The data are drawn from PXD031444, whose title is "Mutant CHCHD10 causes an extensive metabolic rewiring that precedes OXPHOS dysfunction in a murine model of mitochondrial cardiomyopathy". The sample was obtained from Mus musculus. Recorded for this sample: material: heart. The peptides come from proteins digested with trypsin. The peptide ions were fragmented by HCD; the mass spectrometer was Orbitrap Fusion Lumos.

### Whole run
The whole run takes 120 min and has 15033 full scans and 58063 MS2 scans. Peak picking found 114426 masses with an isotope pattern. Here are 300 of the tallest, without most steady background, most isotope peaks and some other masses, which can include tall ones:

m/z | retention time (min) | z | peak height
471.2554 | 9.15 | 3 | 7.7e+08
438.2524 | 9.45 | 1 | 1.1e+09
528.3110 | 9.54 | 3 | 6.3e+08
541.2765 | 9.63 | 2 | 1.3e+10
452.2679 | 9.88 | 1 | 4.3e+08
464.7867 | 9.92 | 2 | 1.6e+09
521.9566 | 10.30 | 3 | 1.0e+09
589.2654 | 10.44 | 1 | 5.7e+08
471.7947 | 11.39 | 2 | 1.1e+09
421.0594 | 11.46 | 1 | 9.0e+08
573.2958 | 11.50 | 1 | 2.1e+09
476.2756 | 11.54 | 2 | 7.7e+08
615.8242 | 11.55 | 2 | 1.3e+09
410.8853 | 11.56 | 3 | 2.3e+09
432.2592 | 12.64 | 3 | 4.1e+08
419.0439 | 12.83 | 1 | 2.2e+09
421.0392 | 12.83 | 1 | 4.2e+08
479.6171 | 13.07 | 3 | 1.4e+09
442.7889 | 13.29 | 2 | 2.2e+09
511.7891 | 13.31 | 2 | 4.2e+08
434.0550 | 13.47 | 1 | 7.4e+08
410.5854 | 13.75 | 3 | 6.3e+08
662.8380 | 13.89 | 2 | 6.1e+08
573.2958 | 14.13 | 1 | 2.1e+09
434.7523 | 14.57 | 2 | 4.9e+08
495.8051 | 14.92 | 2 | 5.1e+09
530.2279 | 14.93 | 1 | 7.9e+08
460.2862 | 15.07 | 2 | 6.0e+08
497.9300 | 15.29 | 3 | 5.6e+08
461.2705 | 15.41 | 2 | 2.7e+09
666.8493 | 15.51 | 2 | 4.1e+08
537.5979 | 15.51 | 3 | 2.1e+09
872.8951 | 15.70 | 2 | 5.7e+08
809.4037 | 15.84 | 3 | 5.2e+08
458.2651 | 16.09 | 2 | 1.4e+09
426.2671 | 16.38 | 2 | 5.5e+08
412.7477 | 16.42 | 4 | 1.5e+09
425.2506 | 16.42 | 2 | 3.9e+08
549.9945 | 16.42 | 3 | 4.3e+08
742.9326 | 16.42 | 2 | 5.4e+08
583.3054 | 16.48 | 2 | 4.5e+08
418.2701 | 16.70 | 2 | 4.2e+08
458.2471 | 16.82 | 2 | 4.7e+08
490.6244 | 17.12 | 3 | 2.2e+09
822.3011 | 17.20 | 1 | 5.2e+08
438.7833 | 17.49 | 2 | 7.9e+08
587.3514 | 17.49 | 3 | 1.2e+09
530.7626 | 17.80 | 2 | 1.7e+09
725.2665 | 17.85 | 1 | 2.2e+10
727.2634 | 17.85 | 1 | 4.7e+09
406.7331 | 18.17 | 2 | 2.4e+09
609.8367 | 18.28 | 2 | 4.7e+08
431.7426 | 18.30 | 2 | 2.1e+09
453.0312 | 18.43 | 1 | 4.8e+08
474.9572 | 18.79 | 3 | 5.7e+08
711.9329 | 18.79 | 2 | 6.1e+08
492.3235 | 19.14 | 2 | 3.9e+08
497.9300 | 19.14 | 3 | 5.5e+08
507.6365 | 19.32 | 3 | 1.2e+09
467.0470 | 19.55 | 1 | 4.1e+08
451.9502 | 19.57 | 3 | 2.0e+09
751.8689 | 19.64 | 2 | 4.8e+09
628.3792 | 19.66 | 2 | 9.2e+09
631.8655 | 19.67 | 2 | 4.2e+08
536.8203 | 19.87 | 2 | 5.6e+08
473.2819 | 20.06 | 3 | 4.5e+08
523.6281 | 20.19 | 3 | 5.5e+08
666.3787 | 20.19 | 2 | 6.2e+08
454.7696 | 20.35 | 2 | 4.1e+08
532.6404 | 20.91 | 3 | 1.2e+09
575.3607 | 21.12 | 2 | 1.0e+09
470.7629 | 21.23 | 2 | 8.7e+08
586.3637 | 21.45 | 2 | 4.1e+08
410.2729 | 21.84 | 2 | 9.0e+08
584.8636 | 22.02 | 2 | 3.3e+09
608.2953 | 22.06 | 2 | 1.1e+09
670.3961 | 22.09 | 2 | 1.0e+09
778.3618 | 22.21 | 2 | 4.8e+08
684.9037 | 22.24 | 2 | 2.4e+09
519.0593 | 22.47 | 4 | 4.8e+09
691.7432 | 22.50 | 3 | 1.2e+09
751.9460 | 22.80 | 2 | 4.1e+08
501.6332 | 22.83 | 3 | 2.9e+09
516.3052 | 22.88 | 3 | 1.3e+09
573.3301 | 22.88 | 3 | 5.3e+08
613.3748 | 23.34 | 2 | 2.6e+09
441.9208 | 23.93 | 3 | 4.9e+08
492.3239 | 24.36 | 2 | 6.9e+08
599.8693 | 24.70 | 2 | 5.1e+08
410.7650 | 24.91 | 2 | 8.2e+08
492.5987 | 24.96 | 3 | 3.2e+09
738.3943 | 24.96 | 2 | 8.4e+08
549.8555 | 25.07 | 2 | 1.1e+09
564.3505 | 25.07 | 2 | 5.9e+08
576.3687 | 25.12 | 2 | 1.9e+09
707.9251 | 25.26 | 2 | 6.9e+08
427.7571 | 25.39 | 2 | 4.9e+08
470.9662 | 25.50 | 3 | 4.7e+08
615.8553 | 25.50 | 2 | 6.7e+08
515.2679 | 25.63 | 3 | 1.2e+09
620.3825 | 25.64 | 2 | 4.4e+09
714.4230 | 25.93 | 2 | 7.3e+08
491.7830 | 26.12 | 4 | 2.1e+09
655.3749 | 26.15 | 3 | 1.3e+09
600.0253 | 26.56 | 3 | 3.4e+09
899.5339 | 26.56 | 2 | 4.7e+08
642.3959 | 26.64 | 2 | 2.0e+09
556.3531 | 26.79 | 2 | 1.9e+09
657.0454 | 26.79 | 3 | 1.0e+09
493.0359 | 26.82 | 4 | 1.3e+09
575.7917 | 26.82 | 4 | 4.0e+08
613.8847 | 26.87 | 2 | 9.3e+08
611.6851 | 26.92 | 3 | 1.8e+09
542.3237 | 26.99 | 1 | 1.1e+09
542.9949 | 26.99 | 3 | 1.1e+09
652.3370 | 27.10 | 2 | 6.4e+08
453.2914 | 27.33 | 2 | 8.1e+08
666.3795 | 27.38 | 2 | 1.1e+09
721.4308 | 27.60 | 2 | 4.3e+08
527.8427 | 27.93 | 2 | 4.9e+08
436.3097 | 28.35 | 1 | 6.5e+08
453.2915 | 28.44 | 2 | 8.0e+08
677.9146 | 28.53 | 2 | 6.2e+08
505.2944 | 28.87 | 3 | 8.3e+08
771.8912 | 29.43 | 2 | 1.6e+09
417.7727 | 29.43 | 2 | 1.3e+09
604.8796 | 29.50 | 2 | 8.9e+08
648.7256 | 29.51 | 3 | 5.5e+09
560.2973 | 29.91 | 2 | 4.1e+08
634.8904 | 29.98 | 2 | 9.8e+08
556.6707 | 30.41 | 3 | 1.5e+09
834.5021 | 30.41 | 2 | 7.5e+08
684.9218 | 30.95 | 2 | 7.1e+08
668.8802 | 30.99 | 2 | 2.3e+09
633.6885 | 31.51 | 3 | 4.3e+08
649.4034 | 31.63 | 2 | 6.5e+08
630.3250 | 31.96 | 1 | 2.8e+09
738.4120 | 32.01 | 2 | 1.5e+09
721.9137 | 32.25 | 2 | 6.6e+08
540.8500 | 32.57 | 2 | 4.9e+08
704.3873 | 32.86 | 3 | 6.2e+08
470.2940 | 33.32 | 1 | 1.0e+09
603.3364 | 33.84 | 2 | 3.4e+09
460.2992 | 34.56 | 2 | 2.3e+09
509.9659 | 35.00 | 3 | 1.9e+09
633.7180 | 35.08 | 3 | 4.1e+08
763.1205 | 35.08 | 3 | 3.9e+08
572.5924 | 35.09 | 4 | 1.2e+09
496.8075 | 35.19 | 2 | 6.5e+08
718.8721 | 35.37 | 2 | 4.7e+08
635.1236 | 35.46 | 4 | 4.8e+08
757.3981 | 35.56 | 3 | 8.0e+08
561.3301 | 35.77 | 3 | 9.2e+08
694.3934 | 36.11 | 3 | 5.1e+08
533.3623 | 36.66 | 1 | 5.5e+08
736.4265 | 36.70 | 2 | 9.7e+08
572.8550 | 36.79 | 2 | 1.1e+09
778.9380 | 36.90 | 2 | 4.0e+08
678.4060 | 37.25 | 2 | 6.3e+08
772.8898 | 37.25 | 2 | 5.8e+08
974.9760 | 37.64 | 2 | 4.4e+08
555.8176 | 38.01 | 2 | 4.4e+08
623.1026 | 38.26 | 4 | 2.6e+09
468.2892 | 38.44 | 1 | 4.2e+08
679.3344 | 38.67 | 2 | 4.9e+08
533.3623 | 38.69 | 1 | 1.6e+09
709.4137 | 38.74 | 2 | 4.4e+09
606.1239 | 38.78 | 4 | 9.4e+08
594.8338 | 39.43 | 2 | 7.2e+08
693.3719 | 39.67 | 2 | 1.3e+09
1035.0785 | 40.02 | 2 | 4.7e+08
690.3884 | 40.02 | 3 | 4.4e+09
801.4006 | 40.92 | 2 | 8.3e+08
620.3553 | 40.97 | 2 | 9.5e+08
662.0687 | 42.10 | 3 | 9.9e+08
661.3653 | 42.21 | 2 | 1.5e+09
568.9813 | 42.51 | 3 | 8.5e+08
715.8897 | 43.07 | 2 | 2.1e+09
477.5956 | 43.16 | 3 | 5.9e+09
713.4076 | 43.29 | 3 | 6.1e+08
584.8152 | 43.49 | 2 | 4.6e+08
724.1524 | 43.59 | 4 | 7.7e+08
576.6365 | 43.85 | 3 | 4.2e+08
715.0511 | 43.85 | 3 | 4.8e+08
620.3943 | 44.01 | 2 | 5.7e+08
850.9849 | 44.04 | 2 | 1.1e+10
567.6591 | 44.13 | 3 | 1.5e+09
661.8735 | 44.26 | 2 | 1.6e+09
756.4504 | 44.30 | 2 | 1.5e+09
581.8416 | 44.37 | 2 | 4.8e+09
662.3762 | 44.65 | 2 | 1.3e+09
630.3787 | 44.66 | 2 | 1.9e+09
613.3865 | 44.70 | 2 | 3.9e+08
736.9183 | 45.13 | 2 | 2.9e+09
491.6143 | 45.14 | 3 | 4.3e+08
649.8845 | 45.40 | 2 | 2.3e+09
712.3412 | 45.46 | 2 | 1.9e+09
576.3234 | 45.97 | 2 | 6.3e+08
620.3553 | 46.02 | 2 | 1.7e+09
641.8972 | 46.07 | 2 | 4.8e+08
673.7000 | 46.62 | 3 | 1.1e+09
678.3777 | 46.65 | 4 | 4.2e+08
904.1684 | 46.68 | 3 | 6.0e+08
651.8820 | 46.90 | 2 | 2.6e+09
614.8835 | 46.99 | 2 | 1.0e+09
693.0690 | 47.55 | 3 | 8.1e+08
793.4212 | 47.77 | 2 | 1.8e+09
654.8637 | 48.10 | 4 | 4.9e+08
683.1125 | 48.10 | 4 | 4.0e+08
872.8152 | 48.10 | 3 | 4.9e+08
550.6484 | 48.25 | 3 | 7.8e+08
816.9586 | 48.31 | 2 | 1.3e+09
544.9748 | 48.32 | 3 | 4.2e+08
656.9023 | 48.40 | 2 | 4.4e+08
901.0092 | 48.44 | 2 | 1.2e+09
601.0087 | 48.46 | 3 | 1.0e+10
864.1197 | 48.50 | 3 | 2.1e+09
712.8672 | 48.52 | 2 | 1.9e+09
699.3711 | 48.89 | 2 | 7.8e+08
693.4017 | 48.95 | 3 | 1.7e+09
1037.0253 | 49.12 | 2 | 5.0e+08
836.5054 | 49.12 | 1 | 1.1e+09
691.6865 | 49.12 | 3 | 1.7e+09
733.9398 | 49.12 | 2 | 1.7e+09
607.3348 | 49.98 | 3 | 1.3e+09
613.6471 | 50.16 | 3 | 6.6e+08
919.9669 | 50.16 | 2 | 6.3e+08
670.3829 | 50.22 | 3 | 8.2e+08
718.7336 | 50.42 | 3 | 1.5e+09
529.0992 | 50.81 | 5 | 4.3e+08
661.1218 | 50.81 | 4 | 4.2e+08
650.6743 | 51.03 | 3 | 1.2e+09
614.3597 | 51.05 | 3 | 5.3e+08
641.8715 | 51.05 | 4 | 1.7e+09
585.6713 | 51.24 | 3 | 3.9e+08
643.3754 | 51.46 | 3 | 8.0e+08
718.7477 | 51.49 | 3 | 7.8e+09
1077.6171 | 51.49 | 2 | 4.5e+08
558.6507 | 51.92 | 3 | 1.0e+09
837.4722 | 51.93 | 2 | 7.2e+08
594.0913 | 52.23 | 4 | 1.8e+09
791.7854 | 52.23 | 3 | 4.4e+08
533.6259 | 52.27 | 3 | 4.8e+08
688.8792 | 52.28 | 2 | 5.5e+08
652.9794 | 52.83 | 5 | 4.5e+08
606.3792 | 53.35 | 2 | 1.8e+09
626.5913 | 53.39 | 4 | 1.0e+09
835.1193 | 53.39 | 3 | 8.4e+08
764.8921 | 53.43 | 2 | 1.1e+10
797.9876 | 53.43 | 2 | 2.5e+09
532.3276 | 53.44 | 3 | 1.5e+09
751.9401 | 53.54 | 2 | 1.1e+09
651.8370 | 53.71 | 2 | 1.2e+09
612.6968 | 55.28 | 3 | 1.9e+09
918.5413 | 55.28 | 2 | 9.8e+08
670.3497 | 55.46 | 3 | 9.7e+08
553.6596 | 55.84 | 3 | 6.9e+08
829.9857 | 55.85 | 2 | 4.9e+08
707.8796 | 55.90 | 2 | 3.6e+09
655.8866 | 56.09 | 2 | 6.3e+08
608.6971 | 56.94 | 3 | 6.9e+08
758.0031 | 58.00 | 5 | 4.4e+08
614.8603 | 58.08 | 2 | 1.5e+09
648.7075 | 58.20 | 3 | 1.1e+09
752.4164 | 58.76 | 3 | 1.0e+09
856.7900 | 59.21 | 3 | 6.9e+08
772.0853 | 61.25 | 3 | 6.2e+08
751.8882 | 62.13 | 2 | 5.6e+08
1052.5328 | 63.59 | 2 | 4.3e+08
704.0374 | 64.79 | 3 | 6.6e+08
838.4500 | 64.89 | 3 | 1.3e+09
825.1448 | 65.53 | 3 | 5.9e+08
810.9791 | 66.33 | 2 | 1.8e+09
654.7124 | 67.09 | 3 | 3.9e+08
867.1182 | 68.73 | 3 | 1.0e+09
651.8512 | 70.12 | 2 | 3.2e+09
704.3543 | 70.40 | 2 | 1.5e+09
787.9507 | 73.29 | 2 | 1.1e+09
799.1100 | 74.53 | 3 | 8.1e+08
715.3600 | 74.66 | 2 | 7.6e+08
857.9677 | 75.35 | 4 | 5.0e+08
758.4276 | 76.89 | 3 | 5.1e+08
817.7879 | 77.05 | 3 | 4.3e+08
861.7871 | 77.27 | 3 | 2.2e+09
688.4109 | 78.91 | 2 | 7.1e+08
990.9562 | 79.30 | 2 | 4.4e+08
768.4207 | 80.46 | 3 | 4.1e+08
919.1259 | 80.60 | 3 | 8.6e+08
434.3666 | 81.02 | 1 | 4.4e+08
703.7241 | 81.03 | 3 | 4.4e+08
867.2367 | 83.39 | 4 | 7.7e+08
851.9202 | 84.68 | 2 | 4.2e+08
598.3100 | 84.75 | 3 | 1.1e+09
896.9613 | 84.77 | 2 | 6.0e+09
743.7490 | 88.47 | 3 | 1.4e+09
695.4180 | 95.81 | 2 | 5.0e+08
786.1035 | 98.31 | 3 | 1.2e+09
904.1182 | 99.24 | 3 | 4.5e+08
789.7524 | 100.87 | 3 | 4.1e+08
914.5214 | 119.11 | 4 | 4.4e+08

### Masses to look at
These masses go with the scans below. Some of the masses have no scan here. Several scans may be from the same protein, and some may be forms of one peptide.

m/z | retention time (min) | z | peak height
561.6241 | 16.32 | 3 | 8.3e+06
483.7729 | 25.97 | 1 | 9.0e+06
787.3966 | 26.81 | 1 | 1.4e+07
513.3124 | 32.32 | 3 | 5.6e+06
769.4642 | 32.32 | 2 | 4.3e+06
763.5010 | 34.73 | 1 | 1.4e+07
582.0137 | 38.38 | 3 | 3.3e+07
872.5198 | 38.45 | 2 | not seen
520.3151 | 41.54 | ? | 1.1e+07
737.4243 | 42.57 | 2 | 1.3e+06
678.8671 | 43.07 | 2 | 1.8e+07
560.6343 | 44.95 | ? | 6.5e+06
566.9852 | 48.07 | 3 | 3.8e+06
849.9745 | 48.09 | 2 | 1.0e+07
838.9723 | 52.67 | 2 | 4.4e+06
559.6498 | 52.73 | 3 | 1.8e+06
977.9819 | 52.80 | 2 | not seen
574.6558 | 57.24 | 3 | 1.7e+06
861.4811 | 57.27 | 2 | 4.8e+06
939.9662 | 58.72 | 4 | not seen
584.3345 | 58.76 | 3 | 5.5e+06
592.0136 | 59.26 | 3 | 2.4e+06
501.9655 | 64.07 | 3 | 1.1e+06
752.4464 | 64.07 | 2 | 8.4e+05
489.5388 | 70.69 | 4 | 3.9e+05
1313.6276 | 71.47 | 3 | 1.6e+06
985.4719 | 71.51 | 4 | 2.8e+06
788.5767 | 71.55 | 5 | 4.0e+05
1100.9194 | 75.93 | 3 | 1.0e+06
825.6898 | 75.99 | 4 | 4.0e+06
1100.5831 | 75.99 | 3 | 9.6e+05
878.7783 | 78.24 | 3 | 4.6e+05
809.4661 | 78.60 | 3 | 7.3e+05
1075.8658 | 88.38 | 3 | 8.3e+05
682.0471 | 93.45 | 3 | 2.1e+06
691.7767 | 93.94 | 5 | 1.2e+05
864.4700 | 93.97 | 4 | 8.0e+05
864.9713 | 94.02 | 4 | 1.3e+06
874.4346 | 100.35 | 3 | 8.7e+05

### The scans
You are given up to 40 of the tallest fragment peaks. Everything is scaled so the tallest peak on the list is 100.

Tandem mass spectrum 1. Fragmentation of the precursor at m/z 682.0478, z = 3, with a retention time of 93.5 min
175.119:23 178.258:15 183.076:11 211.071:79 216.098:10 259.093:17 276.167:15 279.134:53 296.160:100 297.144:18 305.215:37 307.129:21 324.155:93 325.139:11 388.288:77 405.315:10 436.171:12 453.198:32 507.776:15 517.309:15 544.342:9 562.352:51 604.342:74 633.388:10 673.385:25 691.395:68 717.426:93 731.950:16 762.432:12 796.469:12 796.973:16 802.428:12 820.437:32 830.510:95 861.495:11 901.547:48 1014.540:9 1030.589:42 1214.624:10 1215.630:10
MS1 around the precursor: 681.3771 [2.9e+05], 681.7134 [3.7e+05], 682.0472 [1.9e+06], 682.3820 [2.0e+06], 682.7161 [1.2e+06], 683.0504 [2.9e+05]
Best hit: no peptide assigned

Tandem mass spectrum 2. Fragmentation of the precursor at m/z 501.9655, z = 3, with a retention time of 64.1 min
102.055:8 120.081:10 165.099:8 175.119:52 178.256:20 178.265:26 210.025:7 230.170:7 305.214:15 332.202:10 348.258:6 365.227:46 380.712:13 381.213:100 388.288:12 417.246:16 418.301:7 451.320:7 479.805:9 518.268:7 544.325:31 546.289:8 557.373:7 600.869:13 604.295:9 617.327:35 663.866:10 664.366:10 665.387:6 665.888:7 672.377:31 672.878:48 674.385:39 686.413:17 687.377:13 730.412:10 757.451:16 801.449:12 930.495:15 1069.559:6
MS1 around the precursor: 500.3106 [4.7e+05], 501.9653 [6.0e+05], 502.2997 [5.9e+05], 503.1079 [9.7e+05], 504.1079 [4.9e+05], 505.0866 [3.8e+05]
Best hit: [TMTpro]-LREAIAELER
Confidence: 0.99
Source protein: Plectin (Plec, Q9QXS1)
Fragment matches:
102.055 imm(E)
175.119 y1
305.214 tag ion
417.246 y3
418.301 b1
479.805 b6^2
544.325 b7^2
546.289 y4
557.373 b2-NH3
600.869 b8^2
617.327 y5
665.387 b9^2
665.888 b9^2 iso1
686.413 b3-NH3
730.412 y6
757.451 b4-NH3
801.449 y7
930.495 y8
1069.559 y9-NH3

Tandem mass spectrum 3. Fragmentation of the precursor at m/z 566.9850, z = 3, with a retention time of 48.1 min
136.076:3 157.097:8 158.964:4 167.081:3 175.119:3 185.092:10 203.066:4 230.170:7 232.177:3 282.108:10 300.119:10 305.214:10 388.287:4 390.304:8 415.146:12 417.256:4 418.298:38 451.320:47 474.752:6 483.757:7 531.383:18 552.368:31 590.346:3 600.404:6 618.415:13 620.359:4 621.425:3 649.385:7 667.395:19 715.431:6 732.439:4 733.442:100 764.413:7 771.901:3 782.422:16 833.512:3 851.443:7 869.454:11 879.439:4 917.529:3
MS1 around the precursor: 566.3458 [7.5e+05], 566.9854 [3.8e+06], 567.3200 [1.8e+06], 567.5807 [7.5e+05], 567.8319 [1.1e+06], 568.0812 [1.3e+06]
Best hit: [TMTpro]-ILSDPSDDTK[TMTpro]
Confidence: 0.99
Source protein: Plectin (Plec, Q9QXS1) (or a close relative)
Fragment matches:
157.097 internal-PS-CO
167.081 internal-PS-H2O
185.092 internal-PS
203.066 internal-SD
282.108 internal-SDP-H2O
300.119 internal-SDP
305.214 tag ion
390.304 a1
415.146 internal-DPSD
418.298 b1
451.320 y1
474.752 y6-H2O^2
483.757 y6^2
531.383 b2
552.368 y2
600.404 b3-H2O
618.415 b3
649.385 y3-H2O
667.395 y3
715.431 b4-H2O
733.442 b4
764.413 y4-H2O
782.422 y4
851.443 y5-H2O
869.454 y5
917.529 b6

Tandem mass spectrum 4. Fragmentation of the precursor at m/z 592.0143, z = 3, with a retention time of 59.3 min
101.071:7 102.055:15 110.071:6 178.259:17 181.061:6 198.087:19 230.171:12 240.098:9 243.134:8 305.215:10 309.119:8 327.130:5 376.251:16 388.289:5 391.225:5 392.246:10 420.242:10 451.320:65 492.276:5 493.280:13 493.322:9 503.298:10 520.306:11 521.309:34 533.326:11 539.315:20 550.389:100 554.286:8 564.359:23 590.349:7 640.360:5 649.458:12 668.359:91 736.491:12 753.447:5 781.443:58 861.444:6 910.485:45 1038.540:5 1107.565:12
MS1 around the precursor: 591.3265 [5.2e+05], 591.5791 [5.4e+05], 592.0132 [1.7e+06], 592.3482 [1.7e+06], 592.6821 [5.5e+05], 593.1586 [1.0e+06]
Best hit: [TMTpro]-AYELEQSVVK[TMTpro]
Confidence: 0.99
Source protein: Phosphorylase b kinase regulatory subunit alpha, skeletal muscle isoform (Phka1, P18826)
Fragment matches:
101.071 imm(Q)
102.055 imm(E)
243.134 internal-EL
305.215 tag ion
376.251 b1
451.320 y1
521.309 b2-H2O
539.315 b2
550.389 y2
640.360 a3
649.458 y3
668.359 b3
736.491 y4
753.447 a4
781.443 b4
910.485 b5
1038.540 b6
1107.565 b7-H2O

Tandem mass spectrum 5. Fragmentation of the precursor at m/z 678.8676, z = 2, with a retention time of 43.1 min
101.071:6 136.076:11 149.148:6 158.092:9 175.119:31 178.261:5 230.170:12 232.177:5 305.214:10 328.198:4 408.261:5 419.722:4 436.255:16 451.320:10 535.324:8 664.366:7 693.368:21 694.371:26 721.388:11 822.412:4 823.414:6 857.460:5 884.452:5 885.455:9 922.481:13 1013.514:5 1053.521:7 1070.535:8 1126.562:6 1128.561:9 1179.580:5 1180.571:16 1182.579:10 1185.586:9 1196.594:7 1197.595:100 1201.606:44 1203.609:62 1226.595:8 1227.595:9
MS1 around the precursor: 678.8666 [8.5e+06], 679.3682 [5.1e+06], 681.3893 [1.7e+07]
Best hit: [TMTpro]-MVEGYQGLR
Confidence: 0.99
Source protein: Plectin (Plec, Q9QXS1)
Fragment matches:
101.071 imm(Q)
136.076 imm(Y)
158.092 y1-NH3
175.119 y1
305.214 tag ion
328.198 y3-NH3
408.261 a1
436.255 b1
535.324 b2
664.366 b3
693.368 y6
721.388 b4
822.412 y7
884.452 b5

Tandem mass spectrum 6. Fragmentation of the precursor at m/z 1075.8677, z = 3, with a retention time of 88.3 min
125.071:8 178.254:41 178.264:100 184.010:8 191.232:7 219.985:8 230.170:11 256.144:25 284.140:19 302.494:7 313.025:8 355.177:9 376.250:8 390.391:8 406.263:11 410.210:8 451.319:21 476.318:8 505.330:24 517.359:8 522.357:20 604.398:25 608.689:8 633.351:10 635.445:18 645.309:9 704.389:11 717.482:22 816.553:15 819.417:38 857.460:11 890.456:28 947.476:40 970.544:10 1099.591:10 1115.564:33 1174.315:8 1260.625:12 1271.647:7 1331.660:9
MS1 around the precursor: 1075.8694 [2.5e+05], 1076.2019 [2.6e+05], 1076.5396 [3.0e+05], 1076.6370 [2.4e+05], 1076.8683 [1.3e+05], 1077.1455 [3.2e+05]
Best hit: [TMTpro]-AQEADAGPAPWASGPNAAC[Carbamidomethyl]ELVLTTMHR
Confidence: 0.90
Source protein: Rab11 family-interacting protein 5 (Rab11fip5, Q6ZQ33)
Fragment matches:
355.177 internal-APW
376.250 b1
476.318 a2
633.351 b3
645.309 y5
704.389 b4
819.417 b5
857.460 y7
890.456 b6
947.476 b7
970.544 y8
1099.591 y9
1115.564 b9

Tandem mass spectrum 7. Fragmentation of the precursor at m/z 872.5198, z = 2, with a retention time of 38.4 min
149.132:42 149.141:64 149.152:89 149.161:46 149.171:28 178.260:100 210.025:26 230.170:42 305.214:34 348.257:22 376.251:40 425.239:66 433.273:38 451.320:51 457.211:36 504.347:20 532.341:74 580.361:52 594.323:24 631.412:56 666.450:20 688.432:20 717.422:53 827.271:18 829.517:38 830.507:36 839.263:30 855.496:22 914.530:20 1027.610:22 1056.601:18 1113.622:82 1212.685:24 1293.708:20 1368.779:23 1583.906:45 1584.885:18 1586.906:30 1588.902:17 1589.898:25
Best hit: [TMTpro]-AGVVGPELHEK[TMTpro]
Confidence: 0.99
Source protein: Plectin (Plec, Q9QXS1)
Fragment matches:
305.214 tag ion
348.257 a1
376.251 b1
433.273 b2
451.320 y1
504.347 a3
532.341 b3
580.361 y2
631.412 b4
688.432 b5
717.422 y3
830.507 y4
914.530 b7
1027.610 b8
1056.601 y6
1113.622 y7
1212.685 y8
1293.708 b10
1368.779 y10

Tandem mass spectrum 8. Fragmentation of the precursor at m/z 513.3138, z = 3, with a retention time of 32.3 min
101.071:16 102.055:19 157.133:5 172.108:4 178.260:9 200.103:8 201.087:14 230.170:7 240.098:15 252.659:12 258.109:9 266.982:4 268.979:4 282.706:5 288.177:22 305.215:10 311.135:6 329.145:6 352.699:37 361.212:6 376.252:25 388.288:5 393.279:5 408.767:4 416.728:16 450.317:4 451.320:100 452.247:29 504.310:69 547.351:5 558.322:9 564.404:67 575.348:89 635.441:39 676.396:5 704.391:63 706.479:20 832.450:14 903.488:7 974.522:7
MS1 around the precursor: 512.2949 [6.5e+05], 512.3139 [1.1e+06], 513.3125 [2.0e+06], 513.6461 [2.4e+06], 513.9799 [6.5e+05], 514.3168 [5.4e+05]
Best hit: [TMTpro]-AQAEQAALK[TMTpro]
Confidence: 0.99
Source protein: Plectin (Plec, Q9QXS1)
Fragment matches:
101.071 imm(Q)
102.055 imm(E)
172.108 internal-QA-CO
200.103 internal-QA
201.087 internal-AE
240.098 internal-EQ-H2O
258.109 internal-EQ
282.706 y2^2
305.215 tag ion
311.135 internal-QAE-H2O
329.145 internal-QAE
376.252 b1
451.320 y1
504.310 b2
547.351 a3
558.322 b3-NH3
564.404 y2
575.348 b3
635.441 y3
676.396 a4
704.391 b4
706.479 y4
832.450 b5
903.488 b6
974.522 b7

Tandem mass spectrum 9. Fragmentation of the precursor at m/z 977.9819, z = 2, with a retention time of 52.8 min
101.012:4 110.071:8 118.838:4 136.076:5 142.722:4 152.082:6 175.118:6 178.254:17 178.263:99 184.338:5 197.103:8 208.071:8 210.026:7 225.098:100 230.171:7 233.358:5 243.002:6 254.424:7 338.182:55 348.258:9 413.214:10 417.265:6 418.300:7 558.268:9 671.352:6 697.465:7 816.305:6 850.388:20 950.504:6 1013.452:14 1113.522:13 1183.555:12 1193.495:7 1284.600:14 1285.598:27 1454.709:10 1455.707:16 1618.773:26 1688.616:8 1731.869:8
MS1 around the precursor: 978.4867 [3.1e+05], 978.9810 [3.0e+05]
Best hit: SHLYGITAVYPYC[Carbamidomethyl]PTGR
Confidence: 0.99
Source protein: Nidogen-2 (Nid2, O88322)
Fragment matches:
110.071 imm(H)
136.076 imm(Y)
175.118 y1
197.103 a2
225.098 b2
338.182 b3
413.214 y4-NH3
558.268 b5
671.352 b6
850.388 y7
1013.452 y8
1183.555 y10
1284.600 y11
1454.709 y13
1455.707 y13 iso1

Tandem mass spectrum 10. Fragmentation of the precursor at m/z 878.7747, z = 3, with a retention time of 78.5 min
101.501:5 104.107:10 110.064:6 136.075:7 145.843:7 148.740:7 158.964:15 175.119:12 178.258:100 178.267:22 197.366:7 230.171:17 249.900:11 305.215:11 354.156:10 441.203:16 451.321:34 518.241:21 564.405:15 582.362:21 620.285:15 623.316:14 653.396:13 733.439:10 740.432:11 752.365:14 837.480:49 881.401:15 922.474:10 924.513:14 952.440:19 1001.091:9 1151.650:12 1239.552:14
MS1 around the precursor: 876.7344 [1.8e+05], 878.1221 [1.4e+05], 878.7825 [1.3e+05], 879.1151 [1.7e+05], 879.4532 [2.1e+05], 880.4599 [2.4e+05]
Best hit: [TMTpro]-C[Carbamidomethyl]SAEEATEGLMNLSPSAMK[TMTpro]
Confidence: 0.99
Source protein: Phosphorylase b kinase regulatory subunit alpha, skeletal muscle isoform (Phka1, P18826)
Fragment matches:
305.215 tag ion
451.321 y1
582.362 y2
623.316 b3
653.396 y3
740.432 y4
752.365 b4
837.480 y5
881.401 b5
924.513 y6
952.440 b6
1151.650 y8
1239.552 b9

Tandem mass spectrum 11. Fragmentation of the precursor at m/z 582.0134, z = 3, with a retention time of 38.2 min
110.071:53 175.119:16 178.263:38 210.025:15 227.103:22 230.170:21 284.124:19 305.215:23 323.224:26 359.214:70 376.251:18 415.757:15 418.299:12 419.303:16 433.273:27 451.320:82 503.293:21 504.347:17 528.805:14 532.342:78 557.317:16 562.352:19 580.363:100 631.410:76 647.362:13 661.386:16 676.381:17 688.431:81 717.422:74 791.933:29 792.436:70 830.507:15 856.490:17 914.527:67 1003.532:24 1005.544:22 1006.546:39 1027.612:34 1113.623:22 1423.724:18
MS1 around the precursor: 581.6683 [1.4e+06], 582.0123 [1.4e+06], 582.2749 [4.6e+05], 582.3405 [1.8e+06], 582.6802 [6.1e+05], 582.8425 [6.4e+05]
The same neutral mass as scan 7, in a different charge state and at about the same time. Shared peaks include that scan's b5, b7, b8, y1, y2, y3, y4 and y7.
Best hit: [TMTpro]-AGVVGPELHEK[TMTpro]
Confidence: 0.99
Source protein: Plectin (Plec, Q9QXS1)
Fragment matches:
110.071 imm(H)
227.103 internal-PE
284.124 internal-GPE
305.215 tag ion
359.214 y3^2
376.251 b1
415.757 y4^2
433.273 b2
451.320 y1
504.347 a3
528.805 y6^2
532.342 b3
557.317 y7^2
562.352 y2-H2O
580.363 y2
631.410 b4
647.362 b10^2
676.381 y10-NH3^2
688.431 b5
717.422 y3
830.507 y4
914.527 b7
1027.612 b8
1113.623 y7

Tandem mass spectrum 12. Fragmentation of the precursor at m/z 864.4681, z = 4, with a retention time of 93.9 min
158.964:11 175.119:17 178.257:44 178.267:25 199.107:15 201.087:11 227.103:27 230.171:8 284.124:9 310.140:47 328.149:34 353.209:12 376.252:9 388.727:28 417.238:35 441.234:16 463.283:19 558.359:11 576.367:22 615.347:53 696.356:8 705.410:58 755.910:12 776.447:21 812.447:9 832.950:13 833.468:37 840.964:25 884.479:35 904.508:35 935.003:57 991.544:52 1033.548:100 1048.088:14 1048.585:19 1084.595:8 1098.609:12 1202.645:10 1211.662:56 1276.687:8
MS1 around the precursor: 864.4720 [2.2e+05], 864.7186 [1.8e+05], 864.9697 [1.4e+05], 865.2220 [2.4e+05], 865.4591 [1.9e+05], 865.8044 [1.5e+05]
Best hit: [TMTpro]-ASLEAGAEPETIITSGLISPEGLAIDHFRR
Confidence: 0.99
Source protein: Nidogen-2 (Nid2, O88322)
Fragment matches:
175.119 y1
199.107 internal-EP-CO
201.087 internal-EA
227.103 internal-EP
284.124 internal-PEG
310.140 internal-PET-H2O
328.149 internal-PET
376.252 b1
441.234 internal-HFR
463.283 b2
558.359 b3-H2O
576.367 b3
615.347 y4
705.410 b4
755.910 y13^2
776.447 b5
812.447 y14^2
833.468 b6
840.964 y15^2
884.479 y16^2
904.508 b7
935.003 y17^2
991.544 y18^2
1033.548 b8
1048.088 y19^2
1048.585 y19^2 iso1
1084.595 y9
1098.609 y20^2
1202.645 y22-H2O^2
1211.662 y22^2

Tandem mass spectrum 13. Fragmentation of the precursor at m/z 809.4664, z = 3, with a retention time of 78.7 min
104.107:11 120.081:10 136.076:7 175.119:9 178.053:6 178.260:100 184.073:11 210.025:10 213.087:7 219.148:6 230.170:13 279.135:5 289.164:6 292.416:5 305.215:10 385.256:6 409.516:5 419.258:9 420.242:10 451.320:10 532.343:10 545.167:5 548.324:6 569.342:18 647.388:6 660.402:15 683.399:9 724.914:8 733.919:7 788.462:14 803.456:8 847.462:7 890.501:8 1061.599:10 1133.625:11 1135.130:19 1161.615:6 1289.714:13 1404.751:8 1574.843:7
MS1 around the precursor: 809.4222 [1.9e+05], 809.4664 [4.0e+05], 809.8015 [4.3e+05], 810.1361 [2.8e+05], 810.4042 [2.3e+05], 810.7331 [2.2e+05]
Best hit: [TMTpro]-DK[TMTpro]GIDVETIAEVYPIR
Confidence: 0.99
Source protein: Phosphorylase b kinase regulatory subunit alpha, skeletal muscle isoform (Phka1, P18826)
Fragment matches:
136.076 imm(Y)
175.119 y1
305.215 tag ion
385.256 y3
420.242 b1
548.324 y4
569.342 b5^2
647.388 y5
683.399 b7^2
724.914 b8-H2O^2
733.919 b8^2
803.456 precursor-H2O^3
847.462 y7
890.501 b11^2
1061.599 y9
1289.714 y11
1404.751 y12
1574.843 y14

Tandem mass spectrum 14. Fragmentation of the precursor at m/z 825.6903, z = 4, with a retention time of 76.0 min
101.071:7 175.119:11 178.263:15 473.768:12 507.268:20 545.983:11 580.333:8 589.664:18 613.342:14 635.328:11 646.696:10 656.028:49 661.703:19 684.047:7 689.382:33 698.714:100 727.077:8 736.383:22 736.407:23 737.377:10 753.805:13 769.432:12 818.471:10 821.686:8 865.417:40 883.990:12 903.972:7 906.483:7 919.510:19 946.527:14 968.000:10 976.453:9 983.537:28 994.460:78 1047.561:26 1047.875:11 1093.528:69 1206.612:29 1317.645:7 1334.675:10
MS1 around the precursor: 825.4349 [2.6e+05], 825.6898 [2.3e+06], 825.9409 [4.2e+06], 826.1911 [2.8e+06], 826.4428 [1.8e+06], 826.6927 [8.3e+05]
Best hit: [TMTpro]-RLQEDK[TMTpro]EQMAQQLVEETQGFQR
Confidence: 0.99
Source protein: Plectin (Plec, Q9QXS1)
Fragment matches:
101.071 imm(Q)
175.119 y1
473.768 b5^2
507.268 y4
545.983 b8^3
589.664 b9^3
613.342 b10^3
635.328 y5
656.028 b11^3
698.714 b12^3
736.407 b13^3
769.432 b14^3
818.471 b8^2
865.417 y7
883.990 b9^2
919.510 b10^2
946.527 b5
976.453 y8-H2O
983.537 b11^2
994.460 y8
1047.561 b12^2
1093.528 y9
1206.612 y10
1317.645 y11-NH3
1334.675 y11

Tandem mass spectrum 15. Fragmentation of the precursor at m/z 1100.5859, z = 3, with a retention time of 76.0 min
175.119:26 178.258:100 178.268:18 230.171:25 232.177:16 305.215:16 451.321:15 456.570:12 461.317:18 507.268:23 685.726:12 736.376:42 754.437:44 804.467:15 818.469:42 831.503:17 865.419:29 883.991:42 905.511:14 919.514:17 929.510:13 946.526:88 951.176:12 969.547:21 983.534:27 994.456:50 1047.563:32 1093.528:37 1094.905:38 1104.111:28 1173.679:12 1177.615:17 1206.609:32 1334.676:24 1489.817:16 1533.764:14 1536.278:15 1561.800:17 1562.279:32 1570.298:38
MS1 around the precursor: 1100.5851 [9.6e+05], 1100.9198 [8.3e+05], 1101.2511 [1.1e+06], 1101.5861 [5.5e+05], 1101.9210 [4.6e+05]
Same neutral mass as scan 14, at another charge and at about the same time. Recurring here: that scan's b12^2, y1, y4, y7, y8, y9, y10 and y11.
Best hit: [TMTpro]-RLQEDK[TMTpro]EQMAQQLVEETQGFQR
Confidence: 0.99
Source protein: Plectin (Plec, Q9QXS1)
Fragment matches:
175.119 y1
305.215 tag ion
461.317 b1
507.268 y4
736.376 y6
754.437 b7^2
818.469 b8^2
831.503 b4
865.419 y7
883.991 b9^2
919.514 b10^2
929.510 b5-NH3
946.526 b5
983.534 b11^2
994.456 y8
1047.563 b12^2
1093.528 y9
1094.905 precursor-NH3^3
1104.111 b13^2
1177.615 y17^2
1206.609 y10
1334.676 y11
1533.764 y13

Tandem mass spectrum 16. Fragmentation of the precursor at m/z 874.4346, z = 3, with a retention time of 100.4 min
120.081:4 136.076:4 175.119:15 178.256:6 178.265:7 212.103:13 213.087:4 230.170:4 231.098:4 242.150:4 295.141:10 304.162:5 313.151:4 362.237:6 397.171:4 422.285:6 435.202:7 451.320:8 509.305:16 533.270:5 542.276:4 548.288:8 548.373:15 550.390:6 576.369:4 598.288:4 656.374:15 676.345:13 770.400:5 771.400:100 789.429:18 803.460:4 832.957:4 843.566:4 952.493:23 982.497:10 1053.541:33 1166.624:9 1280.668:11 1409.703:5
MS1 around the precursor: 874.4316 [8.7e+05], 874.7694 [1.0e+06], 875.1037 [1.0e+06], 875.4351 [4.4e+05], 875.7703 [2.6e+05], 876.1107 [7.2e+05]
Best hit: [TMTpro]-GFFDPNTEENLTYLQLMER
Confidence: 0.99
Source protein: Plectin (Plec, Q9QXS1)
Fragment matches:
120.081 imm(F)
136.076 imm(Y)
175.119 y1
212.103 internal-PN
213.087 internal-DP
231.098 internal-TE
242.150 internal-LQ
295.141 internal-PNT-H2O
304.162 y2
313.151 internal-PNT
362.237 b1
435.202 y3
509.305 b2
548.288 y4
656.374 b3
676.345 y5
771.400 b4
789.429 y6
952.493 y7
982.497 b6
1053.541 y8
1166.624 y9
1280.668 y10
1409.703 y11

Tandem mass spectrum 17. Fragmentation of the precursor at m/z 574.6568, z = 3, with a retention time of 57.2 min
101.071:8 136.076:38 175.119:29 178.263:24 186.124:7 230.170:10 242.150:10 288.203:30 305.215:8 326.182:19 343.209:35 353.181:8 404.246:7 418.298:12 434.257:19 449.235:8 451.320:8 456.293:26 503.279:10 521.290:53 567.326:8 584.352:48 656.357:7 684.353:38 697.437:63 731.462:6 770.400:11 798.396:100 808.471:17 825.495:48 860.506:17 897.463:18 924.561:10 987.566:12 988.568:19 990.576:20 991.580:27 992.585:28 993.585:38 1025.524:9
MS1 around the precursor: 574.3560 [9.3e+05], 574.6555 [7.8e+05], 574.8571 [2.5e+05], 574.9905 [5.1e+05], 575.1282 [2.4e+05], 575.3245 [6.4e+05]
Best hit: [TMTpro]-ESYNVQLQLPAR
Confidence: 0.99
Source protein: Nidogen-2 (Nid2, O88322)
Fragment matches:
101.071 imm(Q)
136.076 imm(Y)
175.119 y1
242.150 internal-QL
305.215 tag ion
326.182 y3-NH3
343.209 y3
434.257 b1
456.293 y4
503.279 b2-H2O
521.290 b2
567.326 y5-NH3
584.352 y5
656.357 a3
684.353 b3
697.437 y6
770.400 a4
798.396 b4
808.471 y7-NH3
825.495 y7
897.463 b5
924.561 y8
1025.524 b6

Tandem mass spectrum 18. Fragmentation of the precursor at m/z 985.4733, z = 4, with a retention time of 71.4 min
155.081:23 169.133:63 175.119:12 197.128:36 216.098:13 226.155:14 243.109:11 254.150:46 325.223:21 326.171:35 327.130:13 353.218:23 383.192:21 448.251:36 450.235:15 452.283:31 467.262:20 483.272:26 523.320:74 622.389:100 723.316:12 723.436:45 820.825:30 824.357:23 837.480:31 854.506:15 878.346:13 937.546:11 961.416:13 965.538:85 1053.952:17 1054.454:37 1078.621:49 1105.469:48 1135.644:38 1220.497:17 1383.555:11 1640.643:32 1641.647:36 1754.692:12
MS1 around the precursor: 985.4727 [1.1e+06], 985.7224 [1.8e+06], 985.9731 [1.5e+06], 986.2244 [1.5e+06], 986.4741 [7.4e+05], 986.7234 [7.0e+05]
Best hit: [TMTpro]-FAVTNQIGPVEVDSAPVGVNPC[Carbamidomethyl]YDGSHTC[Carbamidomethyl]DTTAR
Confidence: 0.99
Source protein: Nidogen-2 (Nid2, O88322)
Fragment matches:
155.081 internal-GP
169.133 internal-PV-CO
175.119 y1
197.128 internal-PV
216.098 internal-TN
243.109 internal-NQ
254.150 internal-GPV
326.171 internal-PVE
353.218 internal-PVGV
383.192 internal-GPVE
448.251 y4
452.283 b1
467.262 internal-PVGVN
523.320 b2
622.389 b3
723.316 y6
723.436 b4
820.825 y14^2
824.357 y7
837.480 b5
937.546 a6
961.416 y8
965.538 b6
1053.952 y19^2
1054.454 y19^2 iso1
1078.621 b7
1105.469 y10
1135.644 b8
1220.497 y11
1383.555 y12
1640.643 y14
1641.647 y14 iso1
1754.692 y15

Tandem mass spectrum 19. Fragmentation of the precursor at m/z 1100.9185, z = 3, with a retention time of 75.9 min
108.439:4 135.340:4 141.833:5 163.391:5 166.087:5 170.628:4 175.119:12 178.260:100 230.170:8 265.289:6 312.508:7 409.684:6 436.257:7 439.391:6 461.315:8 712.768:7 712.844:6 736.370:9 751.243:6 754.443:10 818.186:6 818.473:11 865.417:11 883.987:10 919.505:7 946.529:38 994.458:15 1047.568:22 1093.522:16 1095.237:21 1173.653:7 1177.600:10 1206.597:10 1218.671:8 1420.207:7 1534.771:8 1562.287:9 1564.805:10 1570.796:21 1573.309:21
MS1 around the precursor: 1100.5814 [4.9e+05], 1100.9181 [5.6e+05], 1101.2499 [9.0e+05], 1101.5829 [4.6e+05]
Best hit: [TMTpro]-RLQEDK[TMTpro]EQMAQQLVEETQGFQR via the M+1 peak
Confidence: 0.99
Source protein: Plectin (Plec, Q9QXS1)
Fragment matches:
175.119 y1
461.315 b1
736.370 y6
754.443 b7^2
818.473 b8^2
865.417 y7
883.987 b9^2
919.505 b10^2
946.529 b5
994.458 y8
1047.568 b12^2
1093.522 y9
1177.600 y17^2
1206.597 y10
1420.207 y21^2

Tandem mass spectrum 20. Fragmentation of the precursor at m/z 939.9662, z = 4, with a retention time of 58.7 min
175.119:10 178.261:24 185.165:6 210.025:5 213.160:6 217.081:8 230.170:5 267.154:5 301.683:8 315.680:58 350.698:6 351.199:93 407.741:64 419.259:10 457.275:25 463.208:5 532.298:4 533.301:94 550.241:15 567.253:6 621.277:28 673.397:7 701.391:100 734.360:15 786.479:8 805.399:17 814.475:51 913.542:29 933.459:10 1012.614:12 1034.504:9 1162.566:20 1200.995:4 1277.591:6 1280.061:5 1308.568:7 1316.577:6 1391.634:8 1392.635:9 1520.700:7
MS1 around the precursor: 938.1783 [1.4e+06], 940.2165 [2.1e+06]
Best hit: [TMTpro]-NNPAIVVIGNNGQINYDHQNDGATQALASC[Carbamidomethyl]QR
Confidence: 0.99
Source protein: Protein ERGIC-53 (Lman1, Q9D0F3)
Fragment matches:
175.119 y1
185.165 internal-IV-CO
213.160 internal-IV
419.259 b1
463.208 y3
533.301 b2
550.241 y4
621.277 y5
673.397 a4
701.391 b4
734.360 y6
786.479 a5
805.399 y7
814.475 b5
913.542 b6
933.459 y8
1012.614 b7
1034.504 y9
1162.566 y11
1277.591 y12
1316.577 y24^2
1391.634 y13
1392.635 y13 iso1

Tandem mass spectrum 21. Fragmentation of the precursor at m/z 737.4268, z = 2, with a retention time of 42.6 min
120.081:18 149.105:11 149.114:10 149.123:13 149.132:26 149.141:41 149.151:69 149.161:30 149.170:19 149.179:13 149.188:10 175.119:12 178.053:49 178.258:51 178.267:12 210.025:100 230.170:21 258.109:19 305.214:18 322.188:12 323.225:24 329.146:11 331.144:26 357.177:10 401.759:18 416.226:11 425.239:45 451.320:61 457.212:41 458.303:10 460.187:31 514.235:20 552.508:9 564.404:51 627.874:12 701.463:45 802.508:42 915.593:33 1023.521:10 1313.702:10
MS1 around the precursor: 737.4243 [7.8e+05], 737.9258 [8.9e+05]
Best hit: MAQEVLTHLK[TMTpro]
Confidence: 0.99
Source protein: Exportin-1 (Xpo1, Q6P5F9)
Fragment matches:
305.214 tag ion
329.146 internal-AQE
331.144 b3
357.177 internal-QEV
451.320 y1
458.303 y5^2
460.187 b4
564.404 y2
627.874 y8-NH3^2
701.463 y3
802.508 y4
915.593 y5
1023.521 b9

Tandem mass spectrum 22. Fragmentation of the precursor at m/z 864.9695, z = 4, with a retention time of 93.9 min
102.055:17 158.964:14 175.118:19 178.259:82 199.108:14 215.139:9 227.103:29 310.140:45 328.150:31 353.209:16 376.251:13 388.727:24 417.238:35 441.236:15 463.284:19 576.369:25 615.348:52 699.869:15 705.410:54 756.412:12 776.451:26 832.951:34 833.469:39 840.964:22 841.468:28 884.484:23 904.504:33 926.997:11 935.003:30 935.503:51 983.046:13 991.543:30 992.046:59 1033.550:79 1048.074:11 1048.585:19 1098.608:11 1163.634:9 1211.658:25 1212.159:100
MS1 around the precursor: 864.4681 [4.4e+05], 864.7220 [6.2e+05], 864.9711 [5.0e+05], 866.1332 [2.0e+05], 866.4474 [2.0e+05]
Best hit: [TMTpro]-ASLEAGAEPETIITSGLISPEGLAIDHFRR via the M+2 peak
Confidence: 0.99
Source protein: Nidogen-2 (Nid2, O88322)
Fragment matches:
102.055 imm(E)
175.118 y1
199.108 internal-EP-CO
215.139 internal-TI
227.103 internal-EP
310.140 internal-PET-H2O
328.150 internal-PET
376.251 b1
441.236 internal-HFR
463.284 b2
576.369 b3
615.348 y4
705.410 b4
776.451 b5
833.469 b6
840.964 y15^2
841.468 y15^2 iso1
884.484 y16^2
904.504 b7
935.003 y17^2
935.503 y17^2 iso1
991.543 y18^2
992.046 y18^2 iso1
1033.550 b8
1098.608 y20^2
1211.658 y22^2
1212.159 y22^2 iso1

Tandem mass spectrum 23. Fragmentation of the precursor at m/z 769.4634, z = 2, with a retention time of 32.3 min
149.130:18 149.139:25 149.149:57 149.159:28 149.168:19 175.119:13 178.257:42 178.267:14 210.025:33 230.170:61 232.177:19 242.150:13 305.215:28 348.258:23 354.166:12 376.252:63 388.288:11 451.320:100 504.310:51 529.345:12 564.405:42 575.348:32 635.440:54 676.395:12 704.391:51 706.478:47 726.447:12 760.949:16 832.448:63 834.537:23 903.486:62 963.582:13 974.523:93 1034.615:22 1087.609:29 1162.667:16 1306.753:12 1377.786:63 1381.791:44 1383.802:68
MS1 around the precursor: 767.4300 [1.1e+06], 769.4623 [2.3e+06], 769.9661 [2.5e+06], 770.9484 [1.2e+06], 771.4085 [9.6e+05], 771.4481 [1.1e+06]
Same neutral mass as scan 8, at another charge and at about the same time. Shared peaks include scan 8's b4, b5, b6, b7, y1, y2, y3 and y4.
Best hit: [TMTpro]-AQAEQAALK[TMTpro]
Confidence: 0.99
Source protein: Plectin (Plec, Q9QXS1)
Fragment matches:
305.215 tag ion
348.258 a1
376.252 b1
451.320 y1
504.310 b2
564.405 y2
575.348 b3
635.440 y3
676.395 a4
704.391 b4
706.478 y4
760.949 precursor-NH3^2
832.448 b5
834.537 y5
903.486 b6
963.582 y6
974.523 b7
1034.615 y7
1087.609 b8
1162.667 y8

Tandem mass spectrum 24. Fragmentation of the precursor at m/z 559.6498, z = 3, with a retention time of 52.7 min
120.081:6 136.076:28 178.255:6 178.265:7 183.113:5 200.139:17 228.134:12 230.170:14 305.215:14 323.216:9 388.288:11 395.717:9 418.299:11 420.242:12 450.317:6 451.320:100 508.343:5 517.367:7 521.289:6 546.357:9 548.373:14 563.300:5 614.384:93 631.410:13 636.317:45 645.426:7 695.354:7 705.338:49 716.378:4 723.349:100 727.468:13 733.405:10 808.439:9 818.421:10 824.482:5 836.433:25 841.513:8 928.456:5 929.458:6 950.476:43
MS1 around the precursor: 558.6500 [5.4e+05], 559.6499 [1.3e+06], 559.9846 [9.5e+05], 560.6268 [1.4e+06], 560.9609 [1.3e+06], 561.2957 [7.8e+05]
Best hit: [TMTpro]-DTDSINLYK[TMTpro]
Confidence: 0.99
Source protein: Exportin-1 (Xpo1, Q6P5F9)
Fragment matches:
136.076 imm(Y)
200.139 internal-IN-CO
228.134 internal-IN
305.215 tag ion
420.242 b1
451.320 y1
521.289 b2
614.384 y2
636.317 b3
695.354 a4
705.338 b4-H2O
723.349 b4
727.468 y3
808.439 a5
818.421 b5-H2O
824.482 y4-NH3
836.433 b5
841.513 y4
950.476 b6

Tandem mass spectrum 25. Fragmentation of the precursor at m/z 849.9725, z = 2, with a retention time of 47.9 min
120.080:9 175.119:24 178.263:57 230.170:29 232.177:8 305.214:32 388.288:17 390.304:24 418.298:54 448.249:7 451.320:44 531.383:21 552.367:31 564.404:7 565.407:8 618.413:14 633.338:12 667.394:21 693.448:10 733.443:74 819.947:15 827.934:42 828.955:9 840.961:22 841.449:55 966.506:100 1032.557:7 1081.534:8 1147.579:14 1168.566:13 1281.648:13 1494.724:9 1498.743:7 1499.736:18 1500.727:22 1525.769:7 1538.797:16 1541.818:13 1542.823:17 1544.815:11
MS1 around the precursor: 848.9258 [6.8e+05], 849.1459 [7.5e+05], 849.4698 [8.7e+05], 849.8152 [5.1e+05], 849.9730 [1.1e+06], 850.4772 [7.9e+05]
Same neutral mass as scan 3, in a different charge state and at about the same time. The peaks in common include scan 3's b1, b2, b3, b4, y1, y2 and y3.
Best hit: [TMTpro]-ILSDPSDDTK[TMTpro]
Confidence: 0.99
Source protein: Plectin (Plec, Q9QXS1) (or a close relative)
Fragment matches:
305.214 tag ion
390.304 a1
418.298 b1
451.320 y1
531.383 b2
552.367 y2
618.413 b3
667.394 y3
733.443 b4
840.961 precursor-H2O^2
966.506 y6
1032.557 b7
1081.534 y7
1147.579 b8
1168.566 y8
1281.648 y9

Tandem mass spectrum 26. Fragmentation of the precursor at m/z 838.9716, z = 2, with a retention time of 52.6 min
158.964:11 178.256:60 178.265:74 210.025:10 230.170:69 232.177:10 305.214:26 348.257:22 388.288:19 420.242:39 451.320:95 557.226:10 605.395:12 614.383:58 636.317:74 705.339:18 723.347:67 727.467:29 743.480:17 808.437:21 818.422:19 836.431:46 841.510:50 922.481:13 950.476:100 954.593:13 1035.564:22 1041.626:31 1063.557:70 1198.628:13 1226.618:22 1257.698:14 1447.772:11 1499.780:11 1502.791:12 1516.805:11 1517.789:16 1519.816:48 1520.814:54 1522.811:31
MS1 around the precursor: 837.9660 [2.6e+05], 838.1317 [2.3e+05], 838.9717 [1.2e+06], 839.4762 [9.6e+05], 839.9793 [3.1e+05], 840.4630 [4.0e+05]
The same neutral mass as scan 24, in a different charge state and at about the same time. Shared peaks include that scan's b3, b4, b5, b6, y1, y2, y3 and y4.
Best hit: [TMTpro]-DTDSINLYK[TMTpro]
Confidence: 0.99
Source protein: Exportin-1 (Xpo1, Q6P5F9)
Fragment matches:
305.214 tag ion
420.242 b1
451.320 y1
614.383 y2
636.317 b3
705.339 b4-H2O
723.347 b4
727.467 y3
808.437 a5
818.422 b5-H2O
836.431 b5
841.510 y4
922.481 a6
950.476 b6
954.593 y5
1035.564 a7
1041.626 y6
1063.557 b7
1198.628 a8
1226.618 b8
1257.698 y8

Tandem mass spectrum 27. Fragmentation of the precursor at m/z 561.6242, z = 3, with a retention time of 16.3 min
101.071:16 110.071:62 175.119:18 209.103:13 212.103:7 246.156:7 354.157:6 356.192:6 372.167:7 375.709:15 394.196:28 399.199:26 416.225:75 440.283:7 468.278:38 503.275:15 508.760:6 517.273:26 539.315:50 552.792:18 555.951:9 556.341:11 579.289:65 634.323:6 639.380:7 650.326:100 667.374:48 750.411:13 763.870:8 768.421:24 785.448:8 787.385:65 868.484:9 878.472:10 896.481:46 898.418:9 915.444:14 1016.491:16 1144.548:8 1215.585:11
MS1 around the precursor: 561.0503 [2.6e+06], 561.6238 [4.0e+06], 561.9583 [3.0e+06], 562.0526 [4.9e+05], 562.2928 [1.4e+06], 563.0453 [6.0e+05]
Best hit: [TMTpro]-YAQTQHAYPGSR
Confidence: 0.99
Source protein: Nidogen-2 (Nid2, O88322)
Fragment matches:
101.071 imm(Q)
110.071 imm(H)
175.119 y1
209.103 internal-HA
372.167 internal-HAY
394.196 y7^2
399.199 y4-NH3
416.225 y4
440.283 a1
468.278 b1
508.760 b6-NH3^2
517.273 b6^2
539.315 b2
552.792 b7^2
555.951 precursor-NH3^3
579.289 y5
634.323 b8^2
639.380 a3
650.326 y6
667.374 b3
750.411 b4-H2O
768.421 b4
787.385 y7
868.484 a5
878.472 b5-H2O
896.481 b5
898.418 y8-NH3
915.444 y8
1016.491 y9
1144.548 y10
1215.585 y11

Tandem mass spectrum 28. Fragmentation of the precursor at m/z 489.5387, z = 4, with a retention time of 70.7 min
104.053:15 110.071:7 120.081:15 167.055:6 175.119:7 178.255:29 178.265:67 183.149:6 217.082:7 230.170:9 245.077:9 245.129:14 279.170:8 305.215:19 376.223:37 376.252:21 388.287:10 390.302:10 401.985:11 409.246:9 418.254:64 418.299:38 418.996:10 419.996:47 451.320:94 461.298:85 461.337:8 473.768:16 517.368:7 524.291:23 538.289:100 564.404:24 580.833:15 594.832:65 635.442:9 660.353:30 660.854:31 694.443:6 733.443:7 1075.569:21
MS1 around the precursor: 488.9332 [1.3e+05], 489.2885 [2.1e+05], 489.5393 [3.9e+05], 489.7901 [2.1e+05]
Best hit: [TMTpro]-RQVEEEIMALK[TMTpro] via the M+1 peak
Confidence: 0.99
Source protein: Plectin (Plec, Q9QXS1)
Fragment matches:
104.053 imm(M)
305.215 tag ion
409.246 b4^2
451.320 y1
473.768 b5^2
538.289 b6^2
564.404 y2
594.832 b7^2
635.442 y3
660.353 b8^2
660.854 b8^2 iso1
1075.569 b6

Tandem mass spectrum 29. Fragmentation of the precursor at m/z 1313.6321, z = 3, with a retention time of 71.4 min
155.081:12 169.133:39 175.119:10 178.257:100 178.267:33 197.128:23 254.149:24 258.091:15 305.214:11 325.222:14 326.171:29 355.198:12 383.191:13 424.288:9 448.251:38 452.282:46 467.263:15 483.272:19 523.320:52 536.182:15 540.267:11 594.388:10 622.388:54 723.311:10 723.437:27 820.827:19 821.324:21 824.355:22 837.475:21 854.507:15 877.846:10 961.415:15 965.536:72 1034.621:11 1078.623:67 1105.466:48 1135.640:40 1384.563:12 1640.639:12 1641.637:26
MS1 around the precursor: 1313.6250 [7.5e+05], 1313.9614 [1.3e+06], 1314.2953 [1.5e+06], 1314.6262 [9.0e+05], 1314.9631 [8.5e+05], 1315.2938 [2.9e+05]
The same neutral mass as scan 18, in a different charge state and at about the same time. Recurring here: that scan's y1, y4, y6, y7, y8, y10, y14 and y14^2.
Best hit: [TMTpro]-FAVTNQIGPVEVDSAPVGVNPC[Carbamidomethyl]YDGSHTC[Carbamidomethyl]DTTAR
Confidence: 0.90
Source protein: Nidogen-2 (Nid2, O88322)
Fragment matches:
155.081 internal-GP
169.133 internal-PV-CO
175.119 y1
197.128 internal-PV
254.149 internal-GPV
258.091 internal-PC[Carbamidomethyl]
305.214 tag ion
326.171 internal-PVE
355.198 internal-SAPV
383.191 internal-GPVE
424.288 a1
448.251 y4
452.282 b1
467.263 internal-PVGVN
523.320 b2
536.182 internal-PC[Carbamidomethyl]YD
540.267 internal-PVEVD
594.388 a3
622.388 b3
723.311 y6
723.437 b4
820.827 y14^2
821.324 y14^2 iso1
824.355 y7
837.475 b5
877.846 y15^2
961.415 y8
965.536 b6
1078.623 b7
1105.466 y10
1135.640 b8
1640.639 y14

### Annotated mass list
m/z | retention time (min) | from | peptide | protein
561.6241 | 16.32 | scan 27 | [TMTpro]-YAQTQHAYPGSR | Nid2
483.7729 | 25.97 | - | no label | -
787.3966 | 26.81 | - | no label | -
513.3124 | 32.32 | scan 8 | [TMTpro]-AQAEQAALK[TMTpro] | Plec
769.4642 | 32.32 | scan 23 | [TMTpro]-AQAEQAALK[TMTpro] | Plec
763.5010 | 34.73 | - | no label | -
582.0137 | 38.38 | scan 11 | [TMTpro]-AGVVGPELHEK[TMTpro] | Plec
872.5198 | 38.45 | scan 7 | [TMTpro]-AGVVGPELHEK[TMTpro] | Plec
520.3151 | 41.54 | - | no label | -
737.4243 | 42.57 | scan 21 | MAQEVLTHLK[TMTpro] | Xpo1
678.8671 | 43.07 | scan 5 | [TMTpro]-MVEGYQGLR | Plec
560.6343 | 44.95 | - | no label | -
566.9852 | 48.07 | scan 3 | [TMTpro]-ILSDPSDDTK[TMTpro] | Plec (or a close relative)
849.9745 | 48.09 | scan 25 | [TMTpro]-ILSDPSDDTK[TMTpro] | Plec (or a close relative)
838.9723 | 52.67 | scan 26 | [TMTpro]-DTDSINLYK[TMTpro] | Xpo1
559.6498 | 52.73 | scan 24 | [TMTpro]-DTDSINLYK[TMTpro] | Xpo1
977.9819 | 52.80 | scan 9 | SHLYGITAVYPYC[Carbamidomethyl]PTGR | Nid2
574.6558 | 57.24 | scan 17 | [TMTpro]-ESYNVQLQLPAR | Nid2
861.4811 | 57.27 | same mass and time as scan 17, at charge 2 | [TMTpro]-ESYNVQLQLPAR | Nid2
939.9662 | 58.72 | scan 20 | [TMTpro]-NNPAIVVIGNNGQINYDHQNDGATQALASC[Carbamidomethyl]QR | Lman1
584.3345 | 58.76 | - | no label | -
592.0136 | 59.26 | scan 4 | [TMTpro]-AYELEQSVVK[TMTpro] | Phka1
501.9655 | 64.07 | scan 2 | [TMTpro]-LREAIAELER | Plec
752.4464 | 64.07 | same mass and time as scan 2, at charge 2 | [TMTpro]-LREAIAELER | Plec
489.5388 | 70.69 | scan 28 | [TMTpro]-RQVEEEIMALK[TMTpro] via the M+1 peak | Plec
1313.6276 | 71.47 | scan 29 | [TMTpro]-FAVTNQIGPVEVDSAPVGVNPC[Carbamidomethyl]YDGSHTC[Carbamidomethyl]DTTAR | Nid2
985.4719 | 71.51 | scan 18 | [TMTpro]-FAVTNQIGPVEVDSAPVGVNPC[Carbamidomethyl]YDGSHTC[Carbamidomethyl]DTTAR | Nid2
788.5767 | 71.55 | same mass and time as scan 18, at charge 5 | [TMTpro]-FAVTNQIGPVEVDSAPVGVNPC[Carbamidomethyl]YDGSHTC[Carbamidomethyl]DTTAR | Nid2
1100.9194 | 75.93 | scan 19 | [TMTpro]-RLQEDK[TMTpro]EQMAQQLVEETQGFQR via the M+1 peak | Plec
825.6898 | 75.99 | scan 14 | [TMTpro]-RLQEDK[TMTpro]EQMAQQLVEETQGFQR | Plec
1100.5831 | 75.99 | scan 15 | [TMTpro]-RLQEDK[TMTpro]EQMAQQLVEETQGFQR | Plec
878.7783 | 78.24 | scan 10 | [TMTpro]-C[Carbamidomethyl]SAEEATEGLMNLSPSAMK[TMTpro] | Phka1
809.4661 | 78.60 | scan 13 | [TMTpro]-DK[TMTpro]GIDVETIAEVYPIR | Phka1
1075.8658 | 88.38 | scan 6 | [TMTpro]-AQEADAGPAPWASGPNAAC[Carbamidomethyl]ELVLTTMHR | Rab11fip5
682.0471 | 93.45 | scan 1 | no label | -
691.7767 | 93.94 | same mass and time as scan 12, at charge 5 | [TMTpro]-ASLEAGAEPETIITSGLISPEGLAIDHFRR | Nid2
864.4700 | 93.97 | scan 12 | [TMTpro]-ASLEAGAEPETIITSGLISPEGLAIDHFRR | Nid2
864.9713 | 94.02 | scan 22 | [TMTpro]-ASLEAGAEPETIITSGLISPEGLAIDHFRR via the M+2 peak | Nid2
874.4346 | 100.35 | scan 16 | [TMTpro]-GFFDPNTEENLTYLQLMER | Plec

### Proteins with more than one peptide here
- Scans 2, 3, 5, 7, 8, 11, 14, 15, 16, 19, 23, 25 and 28: 8 peptides of Plectin (Plec, Q9QXS1). These scans cover residues 319-327, 2066-2076, 2295-2303, 2490-2511, 2593-2602, 2986-2995, 3559-3569 and 4233-4251 of its 4691 residues. 1 of the peptides could also come from a close relative.
- Scans 4, 10 and 13: 3 peptides of Phosphorylase b kinase regulatory subunit alpha, skeletal muscle isoform (Phka1, P18826). These scans cover residues 74-83, 457-472 and 938-956 of its 1241 residues.
- Scans 9, 12, 17, 18, 22, 27 and 29: 5 peptides of Nidogen-2 (Nid2, O88322). These scans cover residues 214-225, 765-798, 974-985, 1197-1226 and 1386-1402 of its 1403 residues.
- Scans 21, 24 and 26: 2 peptides of Exportin-1 (Xpo1, Q6P5F9). These scans cover residues 45-54 and 447-455 of its 1071 residues.